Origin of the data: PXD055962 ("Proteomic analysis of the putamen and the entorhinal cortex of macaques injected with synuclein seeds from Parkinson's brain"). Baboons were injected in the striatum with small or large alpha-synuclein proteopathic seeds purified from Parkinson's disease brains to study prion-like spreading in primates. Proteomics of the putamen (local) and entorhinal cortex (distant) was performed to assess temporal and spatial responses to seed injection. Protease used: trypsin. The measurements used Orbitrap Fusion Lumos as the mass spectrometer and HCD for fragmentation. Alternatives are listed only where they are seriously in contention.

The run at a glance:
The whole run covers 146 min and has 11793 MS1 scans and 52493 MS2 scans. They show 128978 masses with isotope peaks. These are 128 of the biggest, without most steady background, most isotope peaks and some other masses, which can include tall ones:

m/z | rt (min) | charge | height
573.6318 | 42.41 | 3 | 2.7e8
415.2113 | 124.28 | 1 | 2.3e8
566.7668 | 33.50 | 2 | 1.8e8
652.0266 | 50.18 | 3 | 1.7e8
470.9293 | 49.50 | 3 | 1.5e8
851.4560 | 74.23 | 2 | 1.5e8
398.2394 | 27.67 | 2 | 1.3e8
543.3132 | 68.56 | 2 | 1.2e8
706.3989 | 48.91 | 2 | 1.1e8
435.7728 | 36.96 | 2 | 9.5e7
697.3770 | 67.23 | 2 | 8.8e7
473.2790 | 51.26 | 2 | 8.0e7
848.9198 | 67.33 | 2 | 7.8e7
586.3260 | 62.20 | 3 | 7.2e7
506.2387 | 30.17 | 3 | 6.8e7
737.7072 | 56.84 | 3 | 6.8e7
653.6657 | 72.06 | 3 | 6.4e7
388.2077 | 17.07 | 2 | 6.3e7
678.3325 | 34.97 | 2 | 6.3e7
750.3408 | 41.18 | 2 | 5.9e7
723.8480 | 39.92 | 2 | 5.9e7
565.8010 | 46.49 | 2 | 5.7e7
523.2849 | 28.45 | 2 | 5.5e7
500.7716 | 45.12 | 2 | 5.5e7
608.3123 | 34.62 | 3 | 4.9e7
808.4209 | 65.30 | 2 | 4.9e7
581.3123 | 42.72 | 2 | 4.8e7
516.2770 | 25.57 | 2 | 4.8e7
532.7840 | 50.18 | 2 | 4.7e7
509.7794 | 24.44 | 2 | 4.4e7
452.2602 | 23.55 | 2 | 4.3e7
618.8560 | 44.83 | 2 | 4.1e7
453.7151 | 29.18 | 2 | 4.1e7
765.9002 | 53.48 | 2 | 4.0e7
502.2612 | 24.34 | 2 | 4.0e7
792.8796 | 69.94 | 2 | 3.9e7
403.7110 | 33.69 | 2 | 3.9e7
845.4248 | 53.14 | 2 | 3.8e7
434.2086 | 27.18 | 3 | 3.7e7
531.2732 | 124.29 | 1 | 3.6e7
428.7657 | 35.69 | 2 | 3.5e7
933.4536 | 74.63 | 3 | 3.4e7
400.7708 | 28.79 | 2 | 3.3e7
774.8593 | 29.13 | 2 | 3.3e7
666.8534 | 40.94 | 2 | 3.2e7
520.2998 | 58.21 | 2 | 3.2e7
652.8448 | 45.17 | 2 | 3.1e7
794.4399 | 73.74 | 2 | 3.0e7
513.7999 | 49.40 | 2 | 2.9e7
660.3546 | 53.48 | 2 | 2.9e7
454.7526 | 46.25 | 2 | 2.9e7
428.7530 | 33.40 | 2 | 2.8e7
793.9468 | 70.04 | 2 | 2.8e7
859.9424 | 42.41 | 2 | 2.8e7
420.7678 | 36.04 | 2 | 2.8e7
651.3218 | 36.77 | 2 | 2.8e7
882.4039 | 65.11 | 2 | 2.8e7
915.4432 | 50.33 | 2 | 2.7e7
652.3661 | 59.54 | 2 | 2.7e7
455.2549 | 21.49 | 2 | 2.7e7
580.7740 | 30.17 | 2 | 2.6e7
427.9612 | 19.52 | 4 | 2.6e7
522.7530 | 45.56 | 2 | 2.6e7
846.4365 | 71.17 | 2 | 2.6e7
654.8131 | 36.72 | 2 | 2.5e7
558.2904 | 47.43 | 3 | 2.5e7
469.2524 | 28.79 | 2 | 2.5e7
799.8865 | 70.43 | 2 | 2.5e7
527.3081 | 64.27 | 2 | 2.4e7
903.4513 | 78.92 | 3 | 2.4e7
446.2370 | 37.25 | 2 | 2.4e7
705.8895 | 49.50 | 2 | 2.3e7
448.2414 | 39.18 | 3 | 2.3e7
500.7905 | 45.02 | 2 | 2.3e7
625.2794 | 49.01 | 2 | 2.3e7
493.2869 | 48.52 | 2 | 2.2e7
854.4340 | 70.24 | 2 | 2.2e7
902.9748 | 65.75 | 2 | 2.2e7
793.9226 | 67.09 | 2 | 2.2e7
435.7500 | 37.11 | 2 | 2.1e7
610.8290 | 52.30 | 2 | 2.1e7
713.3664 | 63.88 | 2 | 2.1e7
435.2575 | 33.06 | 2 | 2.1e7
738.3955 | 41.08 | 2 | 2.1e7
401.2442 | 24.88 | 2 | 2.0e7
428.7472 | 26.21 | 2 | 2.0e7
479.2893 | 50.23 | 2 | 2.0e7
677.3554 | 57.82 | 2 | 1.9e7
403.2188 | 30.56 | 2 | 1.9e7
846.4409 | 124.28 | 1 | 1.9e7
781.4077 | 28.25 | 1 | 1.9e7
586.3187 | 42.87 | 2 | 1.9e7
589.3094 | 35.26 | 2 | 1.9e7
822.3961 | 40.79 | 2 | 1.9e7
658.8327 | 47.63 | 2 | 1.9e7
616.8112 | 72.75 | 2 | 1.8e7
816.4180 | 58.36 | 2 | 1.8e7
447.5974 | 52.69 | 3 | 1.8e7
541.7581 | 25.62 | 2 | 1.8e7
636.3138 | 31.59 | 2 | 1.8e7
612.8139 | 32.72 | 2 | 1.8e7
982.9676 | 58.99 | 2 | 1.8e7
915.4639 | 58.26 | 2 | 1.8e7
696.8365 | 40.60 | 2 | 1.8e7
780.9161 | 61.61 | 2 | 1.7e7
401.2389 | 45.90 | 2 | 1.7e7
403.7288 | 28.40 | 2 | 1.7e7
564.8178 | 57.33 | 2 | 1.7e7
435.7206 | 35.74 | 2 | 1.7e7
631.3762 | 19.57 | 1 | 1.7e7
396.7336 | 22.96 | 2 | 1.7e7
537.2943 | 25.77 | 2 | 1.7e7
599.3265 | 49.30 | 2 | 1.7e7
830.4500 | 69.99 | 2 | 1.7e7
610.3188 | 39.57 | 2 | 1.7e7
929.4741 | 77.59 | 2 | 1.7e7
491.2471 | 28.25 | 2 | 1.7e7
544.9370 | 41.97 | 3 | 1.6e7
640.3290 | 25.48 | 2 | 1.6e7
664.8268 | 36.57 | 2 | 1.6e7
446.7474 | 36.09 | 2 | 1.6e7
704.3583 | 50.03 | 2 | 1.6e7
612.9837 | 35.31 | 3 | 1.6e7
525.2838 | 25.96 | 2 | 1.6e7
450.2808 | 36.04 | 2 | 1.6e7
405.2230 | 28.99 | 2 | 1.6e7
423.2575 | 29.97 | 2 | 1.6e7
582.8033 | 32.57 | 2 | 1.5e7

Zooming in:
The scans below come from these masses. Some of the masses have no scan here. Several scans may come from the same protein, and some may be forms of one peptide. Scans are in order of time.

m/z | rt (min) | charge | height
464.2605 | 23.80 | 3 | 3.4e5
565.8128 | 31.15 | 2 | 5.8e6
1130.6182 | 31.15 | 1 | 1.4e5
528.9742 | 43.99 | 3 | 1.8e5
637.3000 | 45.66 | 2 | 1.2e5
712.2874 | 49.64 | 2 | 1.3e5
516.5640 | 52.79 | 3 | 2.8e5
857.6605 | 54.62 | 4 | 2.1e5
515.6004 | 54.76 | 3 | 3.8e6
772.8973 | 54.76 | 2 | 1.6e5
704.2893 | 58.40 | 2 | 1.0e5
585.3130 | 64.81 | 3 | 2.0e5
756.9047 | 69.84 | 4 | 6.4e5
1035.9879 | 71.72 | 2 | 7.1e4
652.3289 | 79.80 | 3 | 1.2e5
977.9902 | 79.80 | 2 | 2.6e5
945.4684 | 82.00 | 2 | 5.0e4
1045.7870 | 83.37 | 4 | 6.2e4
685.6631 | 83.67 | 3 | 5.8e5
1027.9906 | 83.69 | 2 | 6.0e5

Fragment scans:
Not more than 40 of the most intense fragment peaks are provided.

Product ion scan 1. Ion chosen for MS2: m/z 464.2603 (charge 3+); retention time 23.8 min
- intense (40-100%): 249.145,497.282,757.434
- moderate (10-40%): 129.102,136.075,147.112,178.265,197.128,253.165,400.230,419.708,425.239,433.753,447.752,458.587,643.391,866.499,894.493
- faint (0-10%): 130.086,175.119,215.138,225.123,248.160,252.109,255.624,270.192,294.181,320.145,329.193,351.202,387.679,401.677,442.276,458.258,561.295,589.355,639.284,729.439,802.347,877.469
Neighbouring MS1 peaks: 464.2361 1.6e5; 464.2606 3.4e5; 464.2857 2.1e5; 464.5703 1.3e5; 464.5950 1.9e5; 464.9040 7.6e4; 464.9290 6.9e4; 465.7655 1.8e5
Marked peaks: 175.119 y1 +R, 329.193 y3 +GP, 400.230 y4 +A, 497.282 y5 +P, 249.145 y5(2+), 561.295 y10(2+), 270.192 b2 +LR, 643.391 b5 +PLY, 757.434 b6 +N, 894.493 b7 +H, 447.752 b7(2+), 253.165 b2-NH3, 877.469 b7-NH3, 729.439 a6, 866.499 a7, 458.258 prec-H2O(3+), 458.587 prec-NH3(3+), 252.109 internal-NH, 136.075 immonium Y
Peptide: LRPLYNHPAGPR, probability 99%
From: Mitochondrial pyruvate carrier (MPC2, A0A2I3MBB8, Papio anubis)

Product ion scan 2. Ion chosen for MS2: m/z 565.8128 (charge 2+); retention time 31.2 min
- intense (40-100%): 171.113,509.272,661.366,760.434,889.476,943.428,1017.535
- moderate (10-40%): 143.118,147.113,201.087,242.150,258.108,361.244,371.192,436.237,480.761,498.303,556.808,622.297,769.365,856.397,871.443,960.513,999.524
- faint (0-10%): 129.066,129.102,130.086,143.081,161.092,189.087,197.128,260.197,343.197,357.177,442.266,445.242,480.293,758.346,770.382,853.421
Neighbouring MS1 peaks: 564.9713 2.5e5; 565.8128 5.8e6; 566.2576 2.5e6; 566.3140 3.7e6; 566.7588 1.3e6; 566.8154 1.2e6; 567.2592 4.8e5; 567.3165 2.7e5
Marked peaks: 147.113 y1 +K, 260.197 y2 +L, 361.244 y3 +T, 498.303 y4 +H, 661.366 y5 +Y, 760.434 y6 +V, 889.476 y7 +E, 445.242 y7(2+), 960.513 y8 +A, 480.761 y8(2+), 1017.535 y9 +G, 509.272 y9(2+), 171.113 b2 +LG, 242.150 b3 +A, 371.192 b4 +E, 770.382 b7 +VYH, 129.102 y1-H2O, 130.086 y1-NH3, 480.293 y4-H2O, 436.237 y7-H2O(2+), 999.524 y9-H2O, 853.421 b8-H2O, 143.118 a2, 343.197 a4, 556.808 prec-H2O(2+), 129.066 internal-GA, 201.087 internal-AE, 258.108 internal-GAE, 357.177 internal-GAEV
Peptide: LGAEVYHTLK, probability 99%
From: phosphopyruvate hydratase (ENO2, A0A096MTX5, Papio anubis)
Probably mixed in: STSSFSC(+57.02)LSR (2+), giving 189.087 b2, 622.297 y5, 769.365 y6, 856.397 y7, 943.428 y8

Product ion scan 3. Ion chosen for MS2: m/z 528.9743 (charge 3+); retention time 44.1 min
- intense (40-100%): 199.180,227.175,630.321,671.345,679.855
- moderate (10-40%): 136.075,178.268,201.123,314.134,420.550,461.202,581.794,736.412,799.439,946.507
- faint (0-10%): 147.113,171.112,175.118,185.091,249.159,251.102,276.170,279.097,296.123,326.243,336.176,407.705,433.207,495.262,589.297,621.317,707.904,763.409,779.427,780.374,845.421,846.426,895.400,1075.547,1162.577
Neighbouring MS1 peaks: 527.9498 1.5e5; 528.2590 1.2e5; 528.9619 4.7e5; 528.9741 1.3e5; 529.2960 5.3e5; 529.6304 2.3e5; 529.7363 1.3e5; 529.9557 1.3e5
Marked peaks: 147.113 y1 +K, 707.904 y12(2+), 736.412 y13(2+) +G, 171.112 b2 +LG, 136.075 immonium Y
Peptide: LGAEVYHTLK(+57.02)GVIK, probability 15% or LGAEVYH(+57.02)TLKGVIK, probability 10% or something unlisted, probability 75%
The fragments leave the site open.
From: phosphopyruvate hydratase (ENO2, A0A096MTX5, Papio anubis), if the peptide is right

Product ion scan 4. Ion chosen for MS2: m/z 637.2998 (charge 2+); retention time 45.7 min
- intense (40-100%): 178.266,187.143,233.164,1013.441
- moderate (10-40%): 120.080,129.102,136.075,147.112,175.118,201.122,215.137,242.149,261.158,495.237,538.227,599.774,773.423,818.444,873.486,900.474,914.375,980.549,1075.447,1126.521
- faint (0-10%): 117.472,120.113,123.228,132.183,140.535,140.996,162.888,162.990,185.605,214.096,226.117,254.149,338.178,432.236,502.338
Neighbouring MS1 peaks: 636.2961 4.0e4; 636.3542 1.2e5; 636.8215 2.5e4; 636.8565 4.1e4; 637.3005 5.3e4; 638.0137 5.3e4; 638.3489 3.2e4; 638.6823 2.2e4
Marked peaks: 147.112 y1 +K, 914.375 y8, 1013.441 y9 +V, 1126.521 y10 +L, 261.158 b2 +FL, 129.102 y1-H2O, 233.164 a2, 120.080 immonium F, 136.075 immonium Y
Peptide: FLVEDYDASSK, probability 85% or something unlisted, probability 15%
From: Phosphoinositide phospholipase C (PLCD1, A0A096MQS4, Papio anubis)

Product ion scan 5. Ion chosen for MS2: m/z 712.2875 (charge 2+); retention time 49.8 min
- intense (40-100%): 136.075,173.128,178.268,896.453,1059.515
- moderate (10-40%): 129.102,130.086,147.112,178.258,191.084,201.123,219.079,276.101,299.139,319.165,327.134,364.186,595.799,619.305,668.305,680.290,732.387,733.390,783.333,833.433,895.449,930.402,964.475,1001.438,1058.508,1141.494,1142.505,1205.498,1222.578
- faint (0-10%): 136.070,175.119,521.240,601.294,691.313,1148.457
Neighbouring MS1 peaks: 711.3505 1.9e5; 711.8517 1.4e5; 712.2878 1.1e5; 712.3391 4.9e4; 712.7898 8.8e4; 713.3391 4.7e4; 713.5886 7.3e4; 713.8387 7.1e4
Marked peaks: 147.112 y1 +K, 521.240 y4 +ENM, 668.305 y5 +F, 783.333 y6 +D, 930.402 y7 +F, 1001.438 y8 +A, 1205.498 y10 +GM(+15.99), 219.079 b2 +M(+15.99)A, 276.101 b3 +G, 129.102 y1-H2O, 130.086 y1-NH3, 1141.494 y10-CH4SO, 191.084 a2, 680.290 prec-CH4SO(2+), 1142.505 y10-CH4SO iso1
Peptide: M(+15.99)AGM(+15.99)AFDFENMK, probability 99%
From: Rab GDP dissociation inhibitor (GDI1, A0A2I3M2R1, Papio anubis)

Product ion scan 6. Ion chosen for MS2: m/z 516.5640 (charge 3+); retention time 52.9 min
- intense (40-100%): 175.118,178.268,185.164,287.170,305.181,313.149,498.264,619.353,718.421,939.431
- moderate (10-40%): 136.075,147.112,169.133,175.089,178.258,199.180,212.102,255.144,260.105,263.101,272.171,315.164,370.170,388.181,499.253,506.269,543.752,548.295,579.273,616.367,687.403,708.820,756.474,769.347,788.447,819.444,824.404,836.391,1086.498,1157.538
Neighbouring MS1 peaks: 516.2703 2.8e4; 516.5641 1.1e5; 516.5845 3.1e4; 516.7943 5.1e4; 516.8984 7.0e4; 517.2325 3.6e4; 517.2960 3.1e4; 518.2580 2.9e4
Marked peaks: 175.118 y1 +R, 548.295 y4 +NMK, 824.404 y6 +FE, 939.431 y7 +D, 1086.498 y8 +F, 543.752 y8(2+), 1157.538 y9 +A, 579.273 y9(2+), 708.820 y12(2+) +AGM, 260.105 b3 +MAG, 175.089 a2
Peptide: MAGMAFDFENMKR, probability 99%
From: Rab GDP dissociation inhibitor (GDI1, A0A2I3M2R1, Papio anubis)
Probably mixed in: SGGIVISPFR (2+), giving 315.164 b4, 506.269 y4, 619.353 y5, 718.421 y6

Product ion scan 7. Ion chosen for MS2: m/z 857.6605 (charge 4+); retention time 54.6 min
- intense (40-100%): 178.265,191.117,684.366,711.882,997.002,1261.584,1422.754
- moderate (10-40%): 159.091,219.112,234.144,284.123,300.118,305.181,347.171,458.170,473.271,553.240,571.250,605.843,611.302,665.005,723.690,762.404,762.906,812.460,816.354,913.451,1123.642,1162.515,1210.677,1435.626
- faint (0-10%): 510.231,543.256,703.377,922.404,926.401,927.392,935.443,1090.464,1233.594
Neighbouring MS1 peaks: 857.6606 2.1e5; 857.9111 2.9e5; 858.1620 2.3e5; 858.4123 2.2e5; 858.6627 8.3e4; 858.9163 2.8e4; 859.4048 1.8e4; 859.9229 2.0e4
Marked peaks: 234.144 y2 +SK, 305.181 y3 +A, 473.271 y5 +PA, 684.366 y7 +PN, 812.460 y8 +K, 1123.642 y11 +PTI, 1210.677 y12 +S, 605.843 y12(2+), 1422.754 y14 +PD, 711.882 y14(2+), 762.404 y15(2+) +T, 219.112 b2 +AF, 347.171 b3 +Q, 510.231 b4 +Y, 1162.515 b10, 1261.584 b11 +V, 191.117 a2, 1233.594 a11, 300.118 internal-PDS, 458.170 internal-C(+57.02)PAD(+14.02), 611.302 internal-PDSPTI, 159.091 immonium W, 762.906 y15(2+) iso1
Peptide: AFQYVETHGEVC(+57.02)PAD(+14.02)WTPDSPTIKPNPAASK, probability 10% or AFQYVE(+14.02)THGEVC(+57.02)PADWTPDSPTIKPNPAASK, probability 10% or AFQYVETHGE(+14.02)VC(+57.02)PADWTPDSPTIKPNPAASK, probability 10% or something unlisted, probability 70%
The fragments leave the site open.
From: Thioredoxin-dependent peroxide reductase, mitochondrial (PRDX3, A0A8I5N6R9, Papio anubis), if the peptide is right

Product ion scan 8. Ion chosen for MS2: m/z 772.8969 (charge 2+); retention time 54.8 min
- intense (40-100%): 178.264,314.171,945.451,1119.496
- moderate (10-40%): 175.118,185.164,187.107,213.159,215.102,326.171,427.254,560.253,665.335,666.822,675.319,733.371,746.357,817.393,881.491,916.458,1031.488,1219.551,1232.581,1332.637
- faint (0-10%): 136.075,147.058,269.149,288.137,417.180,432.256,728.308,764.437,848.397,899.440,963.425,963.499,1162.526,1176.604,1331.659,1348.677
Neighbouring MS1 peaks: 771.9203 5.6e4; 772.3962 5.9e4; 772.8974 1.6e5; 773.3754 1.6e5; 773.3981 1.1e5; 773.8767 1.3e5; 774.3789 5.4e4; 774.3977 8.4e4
Marked peaks: 175.118 y1 +R, 675.319 y5, 746.357 y6 +A, 817.393 y7 +A, 916.458 y8 +V, 1031.488 y9 +D, 1162.526 y10 +M, 1219.551 y11 +G, 1332.637 y12 +I, 666.822 y12(2+), 213.159 b2 +IV, 899.440 y8-NH3, 185.164 a2, 417.180 internal-IGMD
Peptide: IVIGMDVAASEFHR, probability 99%
From: phosphopyruvate hydratase (ENO2, A0A096MTX5, Papio anubis)

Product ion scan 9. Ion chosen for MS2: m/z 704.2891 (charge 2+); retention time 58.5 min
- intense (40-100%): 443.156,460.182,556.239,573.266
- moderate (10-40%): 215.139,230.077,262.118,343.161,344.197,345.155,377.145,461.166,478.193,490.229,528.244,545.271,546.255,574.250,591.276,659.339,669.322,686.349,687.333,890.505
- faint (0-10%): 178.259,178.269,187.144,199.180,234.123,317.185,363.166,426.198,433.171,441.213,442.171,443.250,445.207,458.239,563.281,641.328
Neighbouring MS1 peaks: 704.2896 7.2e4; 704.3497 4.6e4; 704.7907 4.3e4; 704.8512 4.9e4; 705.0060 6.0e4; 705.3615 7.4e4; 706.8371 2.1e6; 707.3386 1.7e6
Marked peaks: nothing assigned
Peptide: MAGM(+15.99)AFDFENMK, probability 30% or MAGMAFDFENM(+15.99)K, probability 25% or M(+15.99)AGMAFDFENMK, probability 5% or something unlisted, probability 40%
The fragments leave the site open.
From: Rab GDP dissociation inhibitor (GDI1, A0A2I3M2R1, Papio anubis), if the peptide is right

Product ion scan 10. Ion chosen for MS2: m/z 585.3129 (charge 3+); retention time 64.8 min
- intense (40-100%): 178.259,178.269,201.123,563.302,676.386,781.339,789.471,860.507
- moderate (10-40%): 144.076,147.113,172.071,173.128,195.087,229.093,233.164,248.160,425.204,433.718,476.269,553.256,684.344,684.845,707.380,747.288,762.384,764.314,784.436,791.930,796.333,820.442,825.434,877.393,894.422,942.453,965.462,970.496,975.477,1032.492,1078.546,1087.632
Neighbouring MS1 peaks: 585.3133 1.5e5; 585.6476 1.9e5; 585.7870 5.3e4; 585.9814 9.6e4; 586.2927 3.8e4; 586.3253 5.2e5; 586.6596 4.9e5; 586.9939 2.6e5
Marked peaks: 147.113 y1 +K, 248.160 y2 +T, 476.269 y4 +DL, 563.302 y5 +S, 676.386 y6 +L, 789.471 y7 +L, 860.507 y8 +A, 1087.632 y10 +NI, 791.930 y15(2+), 820.442 y16(2+) +G, 172.071 b2 +NG, 229.093 b3 +G, 781.339 b8, 894.422 b9 +I, 965.462 b10 +A, 1078.546 b11 +L, 764.314 b8-NH3, 877.393 b9-NH3, 144.076 a2, 173.128 internal-LS-CO, 195.087 internal-GH, 201.123 internal-LS
Peptide: NGGLGHMNIALLSDLTK, probability 99%
From: Thioredoxin-dependent peroxide reductase, mitochondrial (PRDX3, A0A8I5N6R9, Papio anubis)

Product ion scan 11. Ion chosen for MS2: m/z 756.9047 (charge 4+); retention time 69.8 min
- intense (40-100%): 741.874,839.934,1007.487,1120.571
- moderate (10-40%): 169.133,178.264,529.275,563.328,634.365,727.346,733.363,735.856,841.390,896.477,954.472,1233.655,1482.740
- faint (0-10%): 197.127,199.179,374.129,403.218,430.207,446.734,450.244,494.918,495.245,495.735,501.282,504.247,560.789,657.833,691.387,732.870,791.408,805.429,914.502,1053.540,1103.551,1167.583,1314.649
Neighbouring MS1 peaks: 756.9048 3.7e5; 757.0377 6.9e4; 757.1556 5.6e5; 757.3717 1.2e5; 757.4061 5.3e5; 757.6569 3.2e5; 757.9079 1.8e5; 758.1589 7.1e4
Marked peaks: 727.346 y8, 841.390 y9 +N, 954.472 y10 +I, 1053.540 y11 +V, 1167.583 y12 +N, 1314.649 y13 +F, 657.833 y13(2+), 1482.740 y15 +PA, 741.874 y15(2+), 494.918 y15(3+), 791.408 y16(2+) +V, 839.934 y17(2+) +P, 896.477 y18(2+) +L, 450.244 b4, 563.328 b5 +L, 634.365 b6 +A, 691.387 b7 +G, 805.429 b8 +N, 403.218 b8(2+), 446.734 b9(2+) +S, 1007.487 b10 +D, 504.247 b10(2+), 1120.571 b11 +L, 560.789 b11(2+), 1233.655 b12 +I, 732.870 y15-H2O(2+), 733.363 y15-NH3(2+), 495.245 b10-H2O(2+), 495.735 b10-NH3(2+), 1103.551 b11-NH3, 169.133 internal-PV-CO, 197.127 internal-PV, 374.129 internal-GNSD, 430.207 internal-PAFN, 529.275 internal-PAFNV
Peptide: HIAQLAGNSDLILPVPAFNVINGGSHAGNK, probability 99%
From: phosphopyruvate hydratase (ENO2, A0A096MTX5, Papio anubis)

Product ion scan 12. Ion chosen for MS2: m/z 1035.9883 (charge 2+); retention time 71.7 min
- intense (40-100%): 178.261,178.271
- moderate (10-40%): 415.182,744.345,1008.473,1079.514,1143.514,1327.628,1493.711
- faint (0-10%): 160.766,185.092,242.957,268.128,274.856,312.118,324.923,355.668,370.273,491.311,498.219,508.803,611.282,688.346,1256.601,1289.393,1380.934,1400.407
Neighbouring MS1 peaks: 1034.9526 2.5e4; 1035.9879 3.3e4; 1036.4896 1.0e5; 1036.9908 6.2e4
Marked peaks: 611.282 y5, 1143.514 y10, 1256.601 y11 +L, 1327.628 y12 +A, 744.345 b7, 1008.473 y9-CH4SO, 1079.514 y10-CH4SO
Peptide: VPSTETEALASNLM(+15.99)GMFEK, probability 55% or something unlisted, probability 45%
From: Rab GDP dissociation inhibitor (GDI1, A0A2I3M2R1, Papio anubis), if the peptide is right

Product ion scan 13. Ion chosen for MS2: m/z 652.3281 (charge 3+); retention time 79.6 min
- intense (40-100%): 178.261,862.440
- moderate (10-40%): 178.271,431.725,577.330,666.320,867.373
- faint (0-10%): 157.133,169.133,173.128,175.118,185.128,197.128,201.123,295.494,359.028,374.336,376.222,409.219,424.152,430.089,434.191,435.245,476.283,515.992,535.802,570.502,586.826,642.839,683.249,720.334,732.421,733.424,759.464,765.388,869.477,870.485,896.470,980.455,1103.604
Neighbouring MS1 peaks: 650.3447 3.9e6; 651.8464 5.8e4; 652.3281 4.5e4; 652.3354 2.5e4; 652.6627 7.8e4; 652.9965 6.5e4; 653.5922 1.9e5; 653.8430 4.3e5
Marked peaks: 175.118 y1 +R, 409.219 y3 +SF, 666.320 y6 +GAE, 765.388 y7 +V, 862.440 y8 +P, 431.725 y8(2+), 185.128 b2 +LA, 720.334 b6, 867.373 b7 +M(+15.99), 980.455 b8 +I, 535.802 y10-H2O(2+), 157.133 a2, 169.133 internal-PV-CO, 197.128 internal-PV, 424.152 internal-EFM(+15.99)
Peptide: LAMQEFM(+15.99)ILPVGAESFR, probability 90% or LAM(+15.99)QEFMILPVGAESFR, probability 5%
The fragments leave the site open.
From: phosphopyruvate hydratase (ENO2, A0A096MTX5, Papio anubis)

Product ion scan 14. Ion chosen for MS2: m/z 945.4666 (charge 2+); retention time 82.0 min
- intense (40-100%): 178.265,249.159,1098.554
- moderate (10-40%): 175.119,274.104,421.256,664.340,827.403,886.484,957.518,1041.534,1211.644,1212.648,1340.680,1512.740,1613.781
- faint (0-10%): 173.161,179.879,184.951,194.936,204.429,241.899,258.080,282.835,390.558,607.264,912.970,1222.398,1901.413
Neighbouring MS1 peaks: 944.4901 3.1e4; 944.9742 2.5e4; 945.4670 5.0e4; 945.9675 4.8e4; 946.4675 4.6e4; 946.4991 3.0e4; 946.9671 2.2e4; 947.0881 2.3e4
Marked peaks: 175.119 y1 +R, 421.256 y3 +FV, 664.340 y5 +QD, 827.403 y6 +Y, 1041.534 y8 +TL, 1098.554 y9 +G, 1211.644 y10 +L, 1340.680 y11 +Q(+0.98), 1512.740 y13 +GD, 1613.781 y14 +T, 249.159 a2, 274.104 internal-TGD, 1212.648 y10 iso1
Peptide: YITGDQ(+0.98)LGTLYQDFVR, probability 99%
From: phosphopyruvate hydratase (ENO2, A0A096MTX5, Papio anubis)

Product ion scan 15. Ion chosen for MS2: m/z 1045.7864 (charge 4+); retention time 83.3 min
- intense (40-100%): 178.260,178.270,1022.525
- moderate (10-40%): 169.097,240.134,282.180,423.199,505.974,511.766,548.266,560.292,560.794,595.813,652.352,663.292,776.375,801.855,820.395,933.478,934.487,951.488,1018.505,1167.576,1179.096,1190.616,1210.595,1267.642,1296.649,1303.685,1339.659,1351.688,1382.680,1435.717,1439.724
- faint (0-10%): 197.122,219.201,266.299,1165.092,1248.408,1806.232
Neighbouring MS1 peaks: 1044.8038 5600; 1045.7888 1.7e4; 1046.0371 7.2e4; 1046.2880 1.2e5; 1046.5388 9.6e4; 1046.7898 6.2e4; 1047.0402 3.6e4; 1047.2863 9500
Marked peaks: 548.266 y5, 663.292 y6 +D, 776.375 y7 +L, 1018.505 y9 +LE, 1210.595 y21(2+), 1382.680 y25(2+), 423.199 b4, 951.488 b9, 1022.525 b10 +A, 511.766 b10(2+), 560.292 b11(2+) +P, 1190.616 b12 +A, 595.813 b12(2+), 652.352 b13(2+) +L, 820.395 b8-H2O, 933.478 b9-H2O, 169.097 internal-AP, 240.134 internal-APA, 282.180 internal-IAP, 560.794 b11(2+) iso1
Peptide: AVDHINSTIAPALISSGLSVVEQEKLDNLM(+15.99)LELDGTENK, probability 90%
From: phosphopyruvate hydratase (ENO2, A0A096MTX5, Papio anubis)

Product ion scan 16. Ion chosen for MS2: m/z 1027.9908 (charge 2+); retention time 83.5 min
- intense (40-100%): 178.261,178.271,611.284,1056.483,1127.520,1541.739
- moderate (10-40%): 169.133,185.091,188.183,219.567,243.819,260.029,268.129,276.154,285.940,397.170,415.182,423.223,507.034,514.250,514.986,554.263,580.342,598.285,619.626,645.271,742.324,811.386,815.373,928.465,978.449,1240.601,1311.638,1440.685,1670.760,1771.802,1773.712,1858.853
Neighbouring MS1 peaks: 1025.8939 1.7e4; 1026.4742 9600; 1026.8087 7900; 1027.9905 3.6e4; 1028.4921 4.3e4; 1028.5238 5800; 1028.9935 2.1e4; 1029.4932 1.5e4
Marked peaks: 276.154 y2 +EK, 423.223 y3 +F, 554.263 y4 +M, 611.284 y5 +G, 742.324 y6 +M, 1056.483 y9 +SNL, 1127.520 y10 +A, 1240.601 y11 +L, 1311.638 y12 +A, 1440.685 y13 +E, 1541.739 y14 +T, 1670.760 y15 +E, 1771.802 y16 +T, 1858.853 y17 +S, 978.449 y18(2+) +P, 514.250 b5, 815.373 b8 +TEA, 928.465 b9 +L, 169.133 a2, 185.091 internal-PS, 415.182 internal-PSTE, 645.271 internal-PSTETE
Peptide: VPSTETEALASNLMGMFEK, probability 99%
From: Rab GDP dissociation inhibitor (GDI1, A0A2I3M2R1, Papio anubis)

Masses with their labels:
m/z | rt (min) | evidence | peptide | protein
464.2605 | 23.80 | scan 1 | LRPLYNHPAGPR | MPC2
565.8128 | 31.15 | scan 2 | LGAEVYHTLK | ENO2
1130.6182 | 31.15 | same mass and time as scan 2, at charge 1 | LGAEVYHTLK | ENO2
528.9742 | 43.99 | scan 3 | LGAEVYHTLK(+57.02)GVIK (only a guess) | ENO2, if the peptide is right
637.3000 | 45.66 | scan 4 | FLVEDYDASSK | PLCD1
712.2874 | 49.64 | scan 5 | M(+15.99)AGM(+15.99)AFDFENMK | GDI1
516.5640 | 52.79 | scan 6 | MAGMAFDFENMKR | GDI1
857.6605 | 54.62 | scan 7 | AFQYVETHGEVC(+57.02)PAD(+14.02)WTPDSPTIKPNPAASK (only a guess) | PRDX3, if the peptide is right
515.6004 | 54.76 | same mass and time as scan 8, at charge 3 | IVIGMDVAASEFHR | ENO2
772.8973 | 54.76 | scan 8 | IVIGMDVAASEFHR | ENO2
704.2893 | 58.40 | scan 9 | MAGM(+15.99)AFDFENMK (only a guess) | GDI1, if the peptide is right
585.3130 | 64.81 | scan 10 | NGGLGHMNIALLSDLTK | PRDX3
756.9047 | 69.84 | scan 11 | HIAQLAGNSDLILPVPAFNVINGGSHAGNK | ENO2
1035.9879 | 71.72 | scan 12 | VPSTETEALASNLM(+15.99)GMFEK (uncertain) | GDI1, if the peptide is right
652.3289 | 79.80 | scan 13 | LAMQEFM(+15.99)ILPVGAESFR (site uncertain) | ENO2
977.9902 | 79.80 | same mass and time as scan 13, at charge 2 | LAMQEFM(+15.99)ILPVGAESFR (site uncertain) | ENO2
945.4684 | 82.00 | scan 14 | YITGDQ(+0.98)LGTLYQDFVR | ENO2
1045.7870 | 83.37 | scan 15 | AVDHINSTIAPALISSGLSVVEQEKLDNLM(+15.99)LELDGTENK | ENO2
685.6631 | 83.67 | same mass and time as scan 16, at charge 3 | VPSTETEALASNLMGMFEK | GDI1
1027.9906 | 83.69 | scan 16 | VPSTETEALASNLMGMFEK | GDI1

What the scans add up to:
- Scans 2, 8, 11, 13, 14 and 15: 6 peptides of phosphopyruvate hydratase (ENO2, A0A096MTX5, Papio anubis). These scans cover residues 65-103, 133-179, 184-193, 240-253 and 270-285 of its 434 residues. Scan 3 may belong here too.
- Scans 5, 6 and 16: 3 peptides of Rab GDP dissociation inhibitor (GDI1, A0A2I3M2R1, Papio anubis). These scans cover residues 119-137 and 454-466 of its 477 residues. Scans 9 and 12 may belong here too.